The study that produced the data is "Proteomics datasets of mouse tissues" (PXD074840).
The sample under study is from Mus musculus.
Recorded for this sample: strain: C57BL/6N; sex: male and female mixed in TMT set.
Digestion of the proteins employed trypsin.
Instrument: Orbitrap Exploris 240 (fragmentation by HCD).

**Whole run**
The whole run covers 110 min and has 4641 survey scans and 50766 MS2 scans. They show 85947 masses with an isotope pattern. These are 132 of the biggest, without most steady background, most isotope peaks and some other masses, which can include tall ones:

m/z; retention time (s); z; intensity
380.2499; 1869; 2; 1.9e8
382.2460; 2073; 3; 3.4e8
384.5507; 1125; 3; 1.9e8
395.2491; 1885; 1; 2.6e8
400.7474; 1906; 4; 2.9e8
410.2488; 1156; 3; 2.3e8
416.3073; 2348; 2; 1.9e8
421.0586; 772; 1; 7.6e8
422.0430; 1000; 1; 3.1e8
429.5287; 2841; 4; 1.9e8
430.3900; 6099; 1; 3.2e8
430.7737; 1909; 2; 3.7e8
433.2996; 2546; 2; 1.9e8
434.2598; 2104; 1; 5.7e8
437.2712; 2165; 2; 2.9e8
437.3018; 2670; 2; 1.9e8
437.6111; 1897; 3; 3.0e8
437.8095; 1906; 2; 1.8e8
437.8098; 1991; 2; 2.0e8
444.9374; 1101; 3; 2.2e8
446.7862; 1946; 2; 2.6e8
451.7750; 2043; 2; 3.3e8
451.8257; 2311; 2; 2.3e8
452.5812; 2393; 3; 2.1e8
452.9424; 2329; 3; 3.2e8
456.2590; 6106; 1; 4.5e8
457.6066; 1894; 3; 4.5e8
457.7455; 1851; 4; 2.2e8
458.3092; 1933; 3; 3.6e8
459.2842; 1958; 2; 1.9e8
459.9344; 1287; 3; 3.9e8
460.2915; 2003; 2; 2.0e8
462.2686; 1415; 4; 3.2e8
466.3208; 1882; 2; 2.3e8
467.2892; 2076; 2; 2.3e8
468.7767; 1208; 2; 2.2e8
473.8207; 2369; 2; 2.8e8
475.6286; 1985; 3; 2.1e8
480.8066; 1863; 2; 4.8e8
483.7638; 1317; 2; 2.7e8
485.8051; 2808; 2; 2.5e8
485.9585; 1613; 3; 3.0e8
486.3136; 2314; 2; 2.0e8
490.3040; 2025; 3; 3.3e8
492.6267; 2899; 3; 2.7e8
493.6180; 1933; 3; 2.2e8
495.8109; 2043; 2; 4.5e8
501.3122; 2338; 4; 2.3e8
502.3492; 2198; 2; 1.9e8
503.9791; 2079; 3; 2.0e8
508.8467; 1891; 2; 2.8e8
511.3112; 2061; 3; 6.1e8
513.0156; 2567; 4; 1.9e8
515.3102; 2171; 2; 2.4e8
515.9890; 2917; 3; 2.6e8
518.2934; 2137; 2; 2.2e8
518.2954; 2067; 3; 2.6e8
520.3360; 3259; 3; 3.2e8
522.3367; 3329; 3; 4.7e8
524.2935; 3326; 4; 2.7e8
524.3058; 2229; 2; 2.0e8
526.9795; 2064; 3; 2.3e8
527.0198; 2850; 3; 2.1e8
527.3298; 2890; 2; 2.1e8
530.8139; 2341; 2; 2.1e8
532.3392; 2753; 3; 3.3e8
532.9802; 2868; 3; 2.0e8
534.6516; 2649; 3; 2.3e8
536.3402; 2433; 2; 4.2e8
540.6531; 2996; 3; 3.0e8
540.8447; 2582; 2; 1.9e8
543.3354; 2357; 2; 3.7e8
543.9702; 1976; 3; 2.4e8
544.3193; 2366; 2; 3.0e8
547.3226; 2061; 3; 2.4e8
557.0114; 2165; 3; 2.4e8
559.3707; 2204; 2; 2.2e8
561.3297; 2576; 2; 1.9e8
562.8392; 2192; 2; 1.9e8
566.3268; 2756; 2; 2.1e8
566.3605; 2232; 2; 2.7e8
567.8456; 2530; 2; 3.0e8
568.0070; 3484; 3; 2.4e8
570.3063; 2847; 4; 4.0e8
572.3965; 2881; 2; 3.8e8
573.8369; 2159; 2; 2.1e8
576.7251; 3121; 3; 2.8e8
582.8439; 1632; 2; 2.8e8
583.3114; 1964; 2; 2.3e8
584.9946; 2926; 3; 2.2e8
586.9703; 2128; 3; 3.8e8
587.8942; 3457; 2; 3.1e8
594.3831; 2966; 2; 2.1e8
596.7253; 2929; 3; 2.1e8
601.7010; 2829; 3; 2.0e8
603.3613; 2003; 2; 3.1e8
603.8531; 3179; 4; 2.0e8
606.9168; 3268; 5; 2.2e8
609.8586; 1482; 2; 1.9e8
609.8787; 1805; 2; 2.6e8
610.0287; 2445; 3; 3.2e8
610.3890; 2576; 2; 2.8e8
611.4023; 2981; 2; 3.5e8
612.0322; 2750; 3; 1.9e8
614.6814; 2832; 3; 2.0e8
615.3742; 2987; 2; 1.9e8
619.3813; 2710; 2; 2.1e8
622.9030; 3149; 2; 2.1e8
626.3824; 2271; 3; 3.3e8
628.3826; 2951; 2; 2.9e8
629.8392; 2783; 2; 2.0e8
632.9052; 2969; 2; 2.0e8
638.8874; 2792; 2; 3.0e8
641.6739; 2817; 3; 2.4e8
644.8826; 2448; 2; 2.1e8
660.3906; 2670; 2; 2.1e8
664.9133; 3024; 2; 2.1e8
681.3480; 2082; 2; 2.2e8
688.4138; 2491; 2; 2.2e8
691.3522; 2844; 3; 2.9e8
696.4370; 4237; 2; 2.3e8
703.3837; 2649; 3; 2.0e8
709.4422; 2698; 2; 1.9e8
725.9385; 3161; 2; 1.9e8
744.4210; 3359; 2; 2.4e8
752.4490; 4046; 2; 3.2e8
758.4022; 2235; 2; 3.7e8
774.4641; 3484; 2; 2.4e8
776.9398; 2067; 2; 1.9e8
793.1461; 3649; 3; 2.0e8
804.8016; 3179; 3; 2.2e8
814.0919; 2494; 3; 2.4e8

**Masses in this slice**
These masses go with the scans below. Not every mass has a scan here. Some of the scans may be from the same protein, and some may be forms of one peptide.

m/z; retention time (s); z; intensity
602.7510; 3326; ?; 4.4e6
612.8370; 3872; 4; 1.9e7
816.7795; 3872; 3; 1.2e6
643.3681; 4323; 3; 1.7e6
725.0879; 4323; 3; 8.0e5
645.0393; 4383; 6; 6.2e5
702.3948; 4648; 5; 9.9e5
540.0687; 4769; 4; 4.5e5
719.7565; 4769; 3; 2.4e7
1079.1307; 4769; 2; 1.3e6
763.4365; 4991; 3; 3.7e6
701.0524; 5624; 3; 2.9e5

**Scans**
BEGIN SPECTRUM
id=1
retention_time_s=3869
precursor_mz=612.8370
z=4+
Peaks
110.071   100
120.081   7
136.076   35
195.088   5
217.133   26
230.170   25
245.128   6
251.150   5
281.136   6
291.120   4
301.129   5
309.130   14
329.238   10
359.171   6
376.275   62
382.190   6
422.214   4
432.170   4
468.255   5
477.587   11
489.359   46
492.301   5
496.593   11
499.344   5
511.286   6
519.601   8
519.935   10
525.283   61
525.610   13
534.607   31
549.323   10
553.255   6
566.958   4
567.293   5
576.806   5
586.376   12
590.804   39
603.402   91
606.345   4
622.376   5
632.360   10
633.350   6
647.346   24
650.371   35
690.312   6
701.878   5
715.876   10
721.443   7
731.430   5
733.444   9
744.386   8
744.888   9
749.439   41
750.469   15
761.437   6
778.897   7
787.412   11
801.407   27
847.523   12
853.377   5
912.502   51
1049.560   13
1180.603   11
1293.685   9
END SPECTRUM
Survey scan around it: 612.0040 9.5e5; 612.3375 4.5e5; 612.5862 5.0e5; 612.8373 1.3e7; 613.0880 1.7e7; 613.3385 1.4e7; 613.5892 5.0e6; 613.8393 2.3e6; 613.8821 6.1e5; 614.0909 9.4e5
Matches: {"[TMT6plex]-VYGTVYHMIHGNPFNLK[TMT6plex]": "99%"}
Source protein: Glycine N-acyltransferase (Glyat, Q91XE0)
Explained peaks: 110.071: H immonium | 603.402: y3 | 376.275: y1 | 525.283: b7^2 | 912.502: b6 | 489.359: y2 | 749.439: b5 | 590.804: b8^2 | 136.076: Y immonium | 650.371: b4 | 534.607: b12^3 | 801.407: b12^2 | 217.133: internal PF-CO | 230.170: whole tag | 647.346: b9^2 | 750.469: y4 | 309.130: internal HGN | 1049.560: b7 | 847.523: y5 | 586.376: y3-NH3 | 496.593: b11^3 | 477.587: b10^3 | 1180.603: b8 | 329.238: b1 | 549.323: b3 | 632.360: b4-H2O | 715.876: b10^2 | 744.888: b11^2 iso1 | 1293.685: b9 | 733.444: y4-NH3 | 744.386: b11^2 | 120.081: F immonium | 721.443: a5 | 245.128: internal PF | 359.171: internal NPF | 382.190: internal HMI | 492.301: b2 | 567.293: b13^3 iso1 | 195.088: internal HG | 251.150: internal IH | 622.376: a4 | 731.430: b5-H2O | 301.129: internal YH | 432.170: internal YHM | 422.214: internal IHGN | 566.958: b13^3

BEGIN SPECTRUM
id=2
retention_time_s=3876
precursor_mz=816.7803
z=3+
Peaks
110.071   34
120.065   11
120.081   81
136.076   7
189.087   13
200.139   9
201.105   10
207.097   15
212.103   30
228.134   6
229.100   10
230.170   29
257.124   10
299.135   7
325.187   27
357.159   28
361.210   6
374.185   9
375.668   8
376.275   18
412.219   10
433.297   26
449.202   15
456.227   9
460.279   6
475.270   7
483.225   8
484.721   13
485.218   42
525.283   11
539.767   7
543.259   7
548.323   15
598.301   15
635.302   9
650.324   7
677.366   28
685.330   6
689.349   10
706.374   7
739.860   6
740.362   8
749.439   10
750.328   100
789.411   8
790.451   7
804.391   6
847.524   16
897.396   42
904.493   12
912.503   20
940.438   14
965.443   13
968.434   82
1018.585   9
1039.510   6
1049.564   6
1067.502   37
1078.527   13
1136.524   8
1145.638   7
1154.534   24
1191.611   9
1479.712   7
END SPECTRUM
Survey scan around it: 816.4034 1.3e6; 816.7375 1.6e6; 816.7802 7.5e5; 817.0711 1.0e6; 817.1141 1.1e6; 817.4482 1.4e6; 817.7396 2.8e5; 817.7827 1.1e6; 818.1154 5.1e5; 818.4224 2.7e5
Same neutral mass as scan 1, at another charge and at about the same time. Shared peaks include that scan's b5, b6, b7, b7^2, y1 and y5.
Matches: {"[TMT6plex]-VYGTVYHMIHGNPFNLK[TMT6plex]": "90%"}
Source protein: Glycine N-acyltransferase (Glyat, Q91XE0)
Explained peaks: 120.081: F immonium | 110.071: H immonium | 230.170: whole tag | 912.503: b6 | 376.275: y1 | 847.524: y5 | 525.283: b7^2 | 749.439: b5 | 1018.585: y7 | 136.076: Y immonium | 1049.564: b7

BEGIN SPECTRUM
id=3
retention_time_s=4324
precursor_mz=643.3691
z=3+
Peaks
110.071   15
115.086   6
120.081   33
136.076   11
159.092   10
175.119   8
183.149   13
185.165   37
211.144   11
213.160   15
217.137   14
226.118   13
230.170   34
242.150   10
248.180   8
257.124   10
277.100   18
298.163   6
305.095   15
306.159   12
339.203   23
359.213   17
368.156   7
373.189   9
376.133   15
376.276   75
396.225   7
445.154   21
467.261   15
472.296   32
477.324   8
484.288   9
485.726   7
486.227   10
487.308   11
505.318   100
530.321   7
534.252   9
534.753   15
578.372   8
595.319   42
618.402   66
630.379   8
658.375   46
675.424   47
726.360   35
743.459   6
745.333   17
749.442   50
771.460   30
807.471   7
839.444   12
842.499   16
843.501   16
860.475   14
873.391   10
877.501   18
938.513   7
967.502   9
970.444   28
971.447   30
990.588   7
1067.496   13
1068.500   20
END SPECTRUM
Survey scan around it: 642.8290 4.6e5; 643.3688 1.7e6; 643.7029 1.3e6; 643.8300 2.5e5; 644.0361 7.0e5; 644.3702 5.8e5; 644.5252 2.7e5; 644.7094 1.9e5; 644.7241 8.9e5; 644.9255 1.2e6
Matches: {"IVPLQGAQMLQMLEK[TMT6plex]": "99%"}
Source protein: Glycine N-acyltransferase (Glyat, Q91XE0)
Explained peaks: 505.318: y2 | 376.276: y1 | 618.402: y3 | 749.442: y4 | 595.319: internal PLQGAQ | 185.165: a2 | 230.170: whole tag | 339.203: internal PLQ | 877.501: y5 | 213.160: b2 | 467.261: internal PLQGA | 860.475: y5-NH3 | 487.308: y2-H2O | 257.124: internal QGA | 373.189: internal QML | 807.471: b8 | 396.225: internal PLQG | 990.588: y6 | 938.513: b9

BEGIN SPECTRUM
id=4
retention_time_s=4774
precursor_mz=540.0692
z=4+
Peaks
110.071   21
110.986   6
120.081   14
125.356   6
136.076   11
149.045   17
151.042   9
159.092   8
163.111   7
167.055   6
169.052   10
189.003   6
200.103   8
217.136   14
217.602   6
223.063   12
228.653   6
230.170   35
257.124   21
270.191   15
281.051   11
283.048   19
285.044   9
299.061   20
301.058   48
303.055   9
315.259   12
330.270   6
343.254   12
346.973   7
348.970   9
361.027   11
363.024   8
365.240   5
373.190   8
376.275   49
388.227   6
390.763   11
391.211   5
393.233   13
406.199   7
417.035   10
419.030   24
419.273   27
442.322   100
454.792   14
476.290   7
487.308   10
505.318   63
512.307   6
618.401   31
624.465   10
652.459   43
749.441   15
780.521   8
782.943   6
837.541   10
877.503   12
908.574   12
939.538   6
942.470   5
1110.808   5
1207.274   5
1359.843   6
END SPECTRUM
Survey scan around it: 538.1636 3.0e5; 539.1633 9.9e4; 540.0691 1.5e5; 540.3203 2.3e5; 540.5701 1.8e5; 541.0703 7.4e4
Compared with scan 3, the neutral mass is about 229.16 Da heavier. Recurring here: that scan's y1, y2, y3, y4 and y5. Shifted by that mass: that scan's b2 to 442.322.
Matches: {"[TMT6plex]-IVPLQGAQMLQMLEK[TMT6plex]": "99%"}
Source protein: Glycine N-acyltransferase (Glyat, Q91XE0)
Explained peaks: 442.322: b2 | 505.318: y2 | 376.275: y1 | 652.459: b4 | 230.170: whole tag | 618.401: y3 | 257.124: internal QGA | 749.441: y4 | 315.259: a1 | 877.503: y5 | 343.254: b1 | 908.574: b7 | 837.541: b6 | 624.465: a4 | 487.308: y2-H2O | 780.521: b5 | 373.190: internal QML

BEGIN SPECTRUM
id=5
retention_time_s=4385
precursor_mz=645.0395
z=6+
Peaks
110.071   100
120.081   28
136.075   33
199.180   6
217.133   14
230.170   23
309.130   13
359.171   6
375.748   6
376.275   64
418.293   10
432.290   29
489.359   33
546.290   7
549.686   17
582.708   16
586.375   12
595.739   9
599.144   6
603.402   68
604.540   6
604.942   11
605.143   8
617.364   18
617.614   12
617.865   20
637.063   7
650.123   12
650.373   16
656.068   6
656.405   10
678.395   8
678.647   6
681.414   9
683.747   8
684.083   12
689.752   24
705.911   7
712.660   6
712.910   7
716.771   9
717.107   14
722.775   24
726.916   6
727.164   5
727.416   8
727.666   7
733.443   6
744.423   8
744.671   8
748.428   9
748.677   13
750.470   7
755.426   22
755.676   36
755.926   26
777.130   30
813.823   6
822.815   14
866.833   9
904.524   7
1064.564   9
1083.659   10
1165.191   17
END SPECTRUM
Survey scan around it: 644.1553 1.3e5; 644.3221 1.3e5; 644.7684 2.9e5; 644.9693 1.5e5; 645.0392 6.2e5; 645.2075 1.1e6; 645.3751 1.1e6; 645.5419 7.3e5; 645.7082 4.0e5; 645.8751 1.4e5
Compared with scan 1, the neutral mass is about 1416.87 Da heavier. The peaks in common include that scan's y1, y2, y3 and y4.
Matches: {"[TMT6plex]-K[TMT6plex]YLPESLK[TMT6plex]VYGTVYHMIHGNPFNLK[TMT6plex]": "99%"}
Source protein: Glycine N-acyltransferase (Glyat, Q91XE0)
Explained peaks: 110.071: H immonium | 603.402: y3 | 376.275: y1 | 136.075: Y immonium | 489.359: y2 | 777.130: b14^3 | 432.290: b3^2 | 120.081: F immonium | 689.752: b12^3 | 722.775: b13^3 | 230.170: whole tag | 1165.191: b14^2 | 549.686: b8^3 | 582.708: b9^3 | 822.815: b15^3 | 309.130: internal HGN | 586.375: y3-NH3 | 656.405: b11^3 iso1 | 1083.659: b13^2 | 750.470: y4 | 637.063: b10^3 | 733.443: y4-NH3 | 656.068: b11^3 | 359.171: internal NPF | 375.748: b2^2

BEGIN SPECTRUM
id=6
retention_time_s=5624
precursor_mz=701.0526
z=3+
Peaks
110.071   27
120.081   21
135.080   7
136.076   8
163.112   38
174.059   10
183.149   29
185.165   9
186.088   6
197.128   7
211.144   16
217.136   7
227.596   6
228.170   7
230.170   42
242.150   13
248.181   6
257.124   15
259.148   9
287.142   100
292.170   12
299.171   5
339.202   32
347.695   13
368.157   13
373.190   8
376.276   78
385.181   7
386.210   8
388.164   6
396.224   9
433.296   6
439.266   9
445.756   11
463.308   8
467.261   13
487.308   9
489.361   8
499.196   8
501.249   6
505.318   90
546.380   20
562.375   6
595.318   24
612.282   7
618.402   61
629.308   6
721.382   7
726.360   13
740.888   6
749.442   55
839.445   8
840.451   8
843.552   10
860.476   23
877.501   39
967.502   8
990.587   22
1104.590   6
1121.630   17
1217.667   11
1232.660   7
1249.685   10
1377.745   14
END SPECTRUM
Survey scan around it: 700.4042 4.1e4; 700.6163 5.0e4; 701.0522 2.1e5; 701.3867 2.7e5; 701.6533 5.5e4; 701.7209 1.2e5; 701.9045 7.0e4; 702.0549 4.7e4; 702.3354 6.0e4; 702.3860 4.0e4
Against scan 4, the neutral mass is about 56.11 Da lighter. The peaks in common include scan 4's y1, y2, y3, y4 and y5. Shifted by that mass: that scan's b1 to 287.142 (b2 here), b2 to 386.210 (b3 here).
Matches: {"[Acetyl]-MIVPLQGAQMLQMLEK[TMT6plex]": "99%"}
Source protein: Glycine N-acyltransferase (Glyat, Q91XE0)
Explained peaks: 287.142: b2 | 505.318: y2 | 376.276: y1 | 618.402: y3 | 749.442: y4 | 230.170: whole tag | 877.501: y5 | 339.202: internal PLQ | 183.149: internal PL-CO | 595.318: internal PLQGAQ | 860.476: y5-NH3 | 990.587: y6 | 1121.630: y7 | 211.144: internal PL | 257.124: internal QGA | 1377.745: y10 | 467.261: internal PLQGA | 242.150: internal LQ | 1249.685: y8 | 174.059: b1 | 396.224: internal PLQG | 259.148: a2 | 487.308: y2-H2O | 373.190: internal QML | 386.210: b3 | 385.181: internal QGAQ | 1232.660: y8-NH3 | 197.128: internal VP | 1104.590: y7-NH3 | 388.164: internal GAQM | 501.249: internal QMLQ | 186.088: internal QG | 299.171: internal LQG

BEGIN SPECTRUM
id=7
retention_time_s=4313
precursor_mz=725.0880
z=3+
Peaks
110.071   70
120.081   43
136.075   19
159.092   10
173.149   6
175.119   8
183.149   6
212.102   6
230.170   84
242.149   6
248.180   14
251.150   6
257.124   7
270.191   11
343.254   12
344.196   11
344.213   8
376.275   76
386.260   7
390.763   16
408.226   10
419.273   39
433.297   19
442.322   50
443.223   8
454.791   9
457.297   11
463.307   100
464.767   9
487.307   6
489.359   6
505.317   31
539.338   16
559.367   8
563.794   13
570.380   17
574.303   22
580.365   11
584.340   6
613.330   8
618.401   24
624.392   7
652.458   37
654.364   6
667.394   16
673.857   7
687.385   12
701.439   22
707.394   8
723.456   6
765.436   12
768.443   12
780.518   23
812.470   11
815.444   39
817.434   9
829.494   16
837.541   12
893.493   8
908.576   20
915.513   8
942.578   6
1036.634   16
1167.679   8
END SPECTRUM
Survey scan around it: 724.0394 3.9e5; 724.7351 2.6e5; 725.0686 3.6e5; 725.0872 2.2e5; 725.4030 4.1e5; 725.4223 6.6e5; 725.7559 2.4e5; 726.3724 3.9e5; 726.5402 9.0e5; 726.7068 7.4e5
Compared with scan 4, this peptide measures about 15.99 Da heavier. Recurring here: scan 4's b2, b4, b5, b6, b7, y1, y2 and y3. Moved by the same mass: scan 4's y4 to 765.436, y5 to 893.493.
Matches: {"[TMT6plex]-IVPLQGAQMLQM[Oxidation]LEK[TMT6plex]": "99%"}
Source protein: Glycine N-acyltransferase (Glyat, Q91XE0)
Explained peaks: 230.170: whole tag | 376.275: y1 | 442.322: b2 | 652.458: b4 | 505.317: y2 | 618.401: y3 | 780.518: b5 | 701.439: y4-CH4SO | 908.576: b7 | 829.494: y5-CH4SO | 1036.634: b8 | 765.436: y4 | 343.254: b1 | 837.541: b6 | 893.493: y5 | 1167.679: b9 | 257.124: internal QGA | 942.578: y6-CH4SO | 487.307: y2-H2O

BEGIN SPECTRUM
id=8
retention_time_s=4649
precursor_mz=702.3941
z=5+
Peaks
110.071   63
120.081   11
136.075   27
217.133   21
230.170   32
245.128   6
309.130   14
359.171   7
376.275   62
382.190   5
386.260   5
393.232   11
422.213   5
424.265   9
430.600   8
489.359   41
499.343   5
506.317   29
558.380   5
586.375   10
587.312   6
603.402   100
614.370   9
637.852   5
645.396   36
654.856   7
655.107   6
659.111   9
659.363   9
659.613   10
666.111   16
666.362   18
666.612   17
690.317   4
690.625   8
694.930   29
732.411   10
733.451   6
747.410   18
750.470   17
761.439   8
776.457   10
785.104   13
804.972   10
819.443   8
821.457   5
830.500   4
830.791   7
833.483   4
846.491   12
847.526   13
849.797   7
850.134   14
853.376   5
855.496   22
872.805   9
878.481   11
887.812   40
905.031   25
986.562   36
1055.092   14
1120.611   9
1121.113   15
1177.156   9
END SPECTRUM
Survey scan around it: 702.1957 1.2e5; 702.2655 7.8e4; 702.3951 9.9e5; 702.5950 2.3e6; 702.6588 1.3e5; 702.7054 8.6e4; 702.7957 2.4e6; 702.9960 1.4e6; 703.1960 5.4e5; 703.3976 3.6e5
Compared with scan 5, this peptide measures about 357.26 Da lighter. Recurring here: that scan's y1, y2, y3 and y4. Shifted by that mass, divided by the ion's charge: scan 5's b13^2 to 905.031 (b12^2 here), b14^2 to 986.562 (b13^2 here).
Matches: {"[TMT6plex]-YLPESLK[TMT6plex]VYGTVYHMIHGNPFNLK[TMT6plex]": "99%"}
Source protein: Glycine N-acyltransferase (Glyat, Q91XE0)
Explained peaks: 603.402: y3 | 110.071: H immonium | 376.275: y1 | 489.359: y2 | 887.812: b19^3 | 986.562: b13^2 | 645.396: b7^2 | 230.170: whole tag | 506.317: b2 | 694.930: b8^2 | 136.075: Y immonium | 905.031: b12^2 | 855.496: b11^2 | 217.133: internal PF-CO | 747.410: b15^3 | 750.470: y4 | 1121.113: b15^2 iso1 | 1055.092: b14^2 | 850.134: b18^3 iso1 | 309.130: internal HGN | 785.104: b16^3 | 847.526: y5 | 846.491: b11-H2O^2 | 393.232: b1 | 120.081: F immonium | 776.457: b9^2 | 586.375: y3-NH3 | 732.411: b4 | 804.972: b10^2 | 424.265: y5^2 | 1177.156: b16^2 | 1120.611: b15^2 | 819.443: b5 | 359.171: internal NPF | 849.797: b18^3 | 830.791: b17^3 | 245.128: internal PF | 733.451: y4-NH3 | 382.190: internal HMI | 558.380: internal SLK[TMT6plex] | 422.213: internal IHGN | 830.500: y5-NH3

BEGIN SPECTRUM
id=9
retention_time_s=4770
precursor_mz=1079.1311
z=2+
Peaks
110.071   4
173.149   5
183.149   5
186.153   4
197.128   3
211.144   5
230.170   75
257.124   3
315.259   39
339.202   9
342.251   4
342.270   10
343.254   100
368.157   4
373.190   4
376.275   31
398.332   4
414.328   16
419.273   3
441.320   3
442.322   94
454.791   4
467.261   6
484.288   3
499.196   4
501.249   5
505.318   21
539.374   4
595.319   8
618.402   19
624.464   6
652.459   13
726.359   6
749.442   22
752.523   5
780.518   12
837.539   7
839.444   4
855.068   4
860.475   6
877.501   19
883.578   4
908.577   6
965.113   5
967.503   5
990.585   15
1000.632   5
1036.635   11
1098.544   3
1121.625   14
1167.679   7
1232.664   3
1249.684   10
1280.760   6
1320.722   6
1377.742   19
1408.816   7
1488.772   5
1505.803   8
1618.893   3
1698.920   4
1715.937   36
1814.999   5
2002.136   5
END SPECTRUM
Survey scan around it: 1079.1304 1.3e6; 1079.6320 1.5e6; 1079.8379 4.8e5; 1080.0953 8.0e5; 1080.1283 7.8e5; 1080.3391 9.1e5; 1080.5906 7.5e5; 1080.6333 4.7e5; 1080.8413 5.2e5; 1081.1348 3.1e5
Same neutral mass as scan 4, at another charge and at about the same time. Recurring here: scan 4's b5, b6, b7, y1, y2, y3, y4 and y5.
Matches: {"[TMT6plex]-IVPLQGAQMLQMLEK[TMT6plex]": "99%"}
Source protein: Glycine N-acyltransferase (Glyat, Q91XE0)
Explained peaks: 343.254: b1 | 442.322: b2 | 230.170: whole tag | 315.259: a1 | 1715.937: y13 | 376.275: y1 | 749.442: y4 | 505.318: y2 | 1377.742: y10 | 618.402: y3 | 877.501: y5 | 414.328: a2 | 990.585: y6 | 1121.625: y7 | 652.459: b4 | 780.518: b5 | 1036.635: b8 | 1249.684: y8 | 339.202: internal PLQ | 1505.803: y11 | 595.319: internal PLQGAQ | 1167.679: b9 | 1408.816: b11 | 837.539: b6 | 1320.722: y9 | 467.261: internal PLQGA | 908.577: b7 | 1280.760: b10 | 624.464: a4 | 860.475: y5-NH3 | 183.149: internal PL-CO | 1488.772: y11-NH3 | 1814.999: y14 | 501.249: internal QMLQ | 752.523: a5 | 211.144: internal PL | 1698.920: y13-NH3 | 373.190: internal QML | 539.374: b3 | 1232.664: y8-NH3 | 257.124: internal QGA | 1618.893: y12 | 197.128: internal VP

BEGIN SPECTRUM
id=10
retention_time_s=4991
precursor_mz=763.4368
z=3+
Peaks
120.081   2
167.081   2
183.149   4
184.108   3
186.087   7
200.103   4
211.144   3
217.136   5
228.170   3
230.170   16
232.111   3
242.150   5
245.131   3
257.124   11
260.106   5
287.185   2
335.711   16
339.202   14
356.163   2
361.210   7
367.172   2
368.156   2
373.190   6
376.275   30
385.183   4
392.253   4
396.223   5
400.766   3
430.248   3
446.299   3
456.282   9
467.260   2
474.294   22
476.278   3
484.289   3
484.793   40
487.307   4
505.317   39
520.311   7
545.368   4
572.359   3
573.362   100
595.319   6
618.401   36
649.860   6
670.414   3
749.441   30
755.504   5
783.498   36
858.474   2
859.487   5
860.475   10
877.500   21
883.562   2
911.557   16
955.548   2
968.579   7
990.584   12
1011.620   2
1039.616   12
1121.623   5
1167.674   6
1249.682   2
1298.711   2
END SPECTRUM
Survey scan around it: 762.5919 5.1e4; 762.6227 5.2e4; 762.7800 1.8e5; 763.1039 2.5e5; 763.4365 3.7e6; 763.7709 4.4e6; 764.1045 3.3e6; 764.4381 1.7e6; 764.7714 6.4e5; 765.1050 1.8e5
Relative to scan 4, the neutral mass is about 131.04 Da heavier. Recurring here: that scan's y1, y2, y3, y4 and y5. Shifted by that mass: that scan's b1 to 474.294 (b2 here), b2 to 573.362 (b3 here), b4 to 783.498 (b5 here), b5 to 911.557 (b6 here), b6 to 968.579 (b7 here).
Matches: {"[TMT6plex]-MIVPLQGAQMLQMLEK[TMT6plex]": "99%"}
Source protein: Glycine N-acyltransferase (Glyat, Q91XE0)
Explained peaks: 573.362: b3 | 505.317: y2 | 618.401: y3 | 783.498: b5 | 749.441: y4 | 376.275: y1 | 474.294: b2 | 877.500: y5 | 230.170: whole tag | 911.557: b6 | 339.202: internal PLQ | 1039.616: b8 | 990.584: y6 | 257.124: internal QGA | 860.475: y5-NH3 | 456.282: b2-H2O | 361.210: b1 | 968.579: b7 | 186.087: internal QG | 595.319: internal PLQGAQ | 1167.674: b9 | 373.190: internal QML | 217.136: internal ML-CO | 859.487: y5-H2O | 242.150: internal LQ | 1121.623: y7 | 396.223: internal PLQG | 260.106: internal QM | 755.504: a5 | 487.307: y2-H2O | 545.368: a3 | 385.183: internal QGAQ | 183.149: internal PL-CO | 200.103: internal AQ | 430.248: y5-H2O^2 | 670.414: b4 | 211.144: internal PL | 232.111: internal QM-CO | 446.299: a2 | 245.131: internal ML | 1298.711: b10 | 883.562: a6 | 467.260: internal PLQGA | 955.548: y15-H2O^2 | 1011.620: a8 | 1249.682: y8 | 858.474: y13^2

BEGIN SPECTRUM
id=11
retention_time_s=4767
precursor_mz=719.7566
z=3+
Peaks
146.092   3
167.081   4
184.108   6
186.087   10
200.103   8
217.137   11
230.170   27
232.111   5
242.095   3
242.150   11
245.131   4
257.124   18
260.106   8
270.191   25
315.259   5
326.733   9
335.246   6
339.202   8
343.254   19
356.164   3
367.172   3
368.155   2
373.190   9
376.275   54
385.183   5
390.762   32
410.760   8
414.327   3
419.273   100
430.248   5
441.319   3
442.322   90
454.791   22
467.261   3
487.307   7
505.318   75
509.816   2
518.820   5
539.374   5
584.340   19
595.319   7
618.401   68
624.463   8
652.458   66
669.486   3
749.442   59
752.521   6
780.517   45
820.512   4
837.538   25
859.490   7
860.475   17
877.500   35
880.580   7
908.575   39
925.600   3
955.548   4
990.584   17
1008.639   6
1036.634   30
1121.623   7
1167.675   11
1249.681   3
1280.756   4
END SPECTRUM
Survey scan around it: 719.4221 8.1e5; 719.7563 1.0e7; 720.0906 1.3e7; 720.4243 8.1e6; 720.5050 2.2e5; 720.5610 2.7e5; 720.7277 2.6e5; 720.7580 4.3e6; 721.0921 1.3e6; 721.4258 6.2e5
Same neutral mass as scan 4, at another charge and at about the same time. Shared peaks include scan 4's b5, b6, b7, y1, y2, y3, y4 and y5.
Matches: {"[TMT6plex]-IVPLQGAQMLQMLEK[TMT6plex]": "99%"}
Source protein: Glycine N-acyltransferase (Glyat, Q91XE0)
Explained peaks: 442.322: b2 | 505.318: y2 | 618.401: y3 | 652.458: b4 | 749.442: y4 | 376.275: y1 | 780.517: b5 | 908.575: b7 | 877.500: y5 | 1036.634: b8 | 230.170: whole tag | 837.538: b6 | 343.254: b1 | 257.124: internal QGA | 860.475: y5-NH3 | 990.584: y6 | 1167.675: b9 | 217.137: internal ML-CO | 242.150: internal LQ | 186.087: internal QG | 373.190: internal QML | 339.202: internal PLQ | 200.103: internal AQ | 624.463: a4 | 260.106: internal QM | 880.580: a7 | 595.319: internal PLQGAQ | 1121.623: y7 | 487.307: y2-H2O | 859.490: y5-H2O | 752.521: a5 | 1008.639: a8 | 232.111: internal QM-CO | 385.183: internal QGAQ | 315.259: a1 | 539.374: b3 | 430.248: y5-H2O^2 | 245.131: internal ML | 1280.756: b10 | 820.512: b6-NH3 | 414.327: a2 | 467.261: internal PLQGA | 1249.681: y8

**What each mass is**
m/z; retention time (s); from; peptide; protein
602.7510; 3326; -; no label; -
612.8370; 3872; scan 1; [TMT6plex]-VYGTVYHMIHGNPFNLK[TMT6plex]; Glyat
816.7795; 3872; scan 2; [TMT6plex]-VYGTVYHMIHGNPFNLK[TMT6plex]; Glyat
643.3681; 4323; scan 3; IVPLQGAQMLQMLEK[TMT6plex]; Glyat
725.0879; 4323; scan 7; [TMT6plex]-IVPLQGAQMLQM[Oxidation]LEK[TMT6plex]; Glyat
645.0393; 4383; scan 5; [TMT6plex]-K[TMT6plex]YLPESLK[TMT6plex]VYGTVYHMIHGNPFNLK[TMT6plex]; Glyat
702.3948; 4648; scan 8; [TMT6plex]-YLPESLK[TMT6plex]VYGTVYHMIHGNPFNLK[TMT6plex]; Glyat
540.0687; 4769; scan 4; [TMT6plex]-IVPLQGAQMLQMLEK[TMT6plex]; Glyat
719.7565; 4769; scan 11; [TMT6plex]-IVPLQGAQMLQMLEK[TMT6plex]; Glyat
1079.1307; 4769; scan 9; [TMT6plex]-IVPLQGAQMLQMLEK[TMT6plex]; Glyat
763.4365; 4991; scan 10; [TMT6plex]-MIVPLQGAQMLQMLEK[TMT6plex]; Glyat
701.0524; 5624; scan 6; [Acetyl]-MIVPLQGAQMLQMLEK[TMT6plex]; Glyat

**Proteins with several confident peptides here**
- Scans 1, 2, 3, 4, 5, 6, 7, 8, 9, 10 and 11: 5 peptides of Glycine N-acyltransferase (Glyat, Q91XE0). These scans cover residues 1-16 and 20-44 of its 296 residues.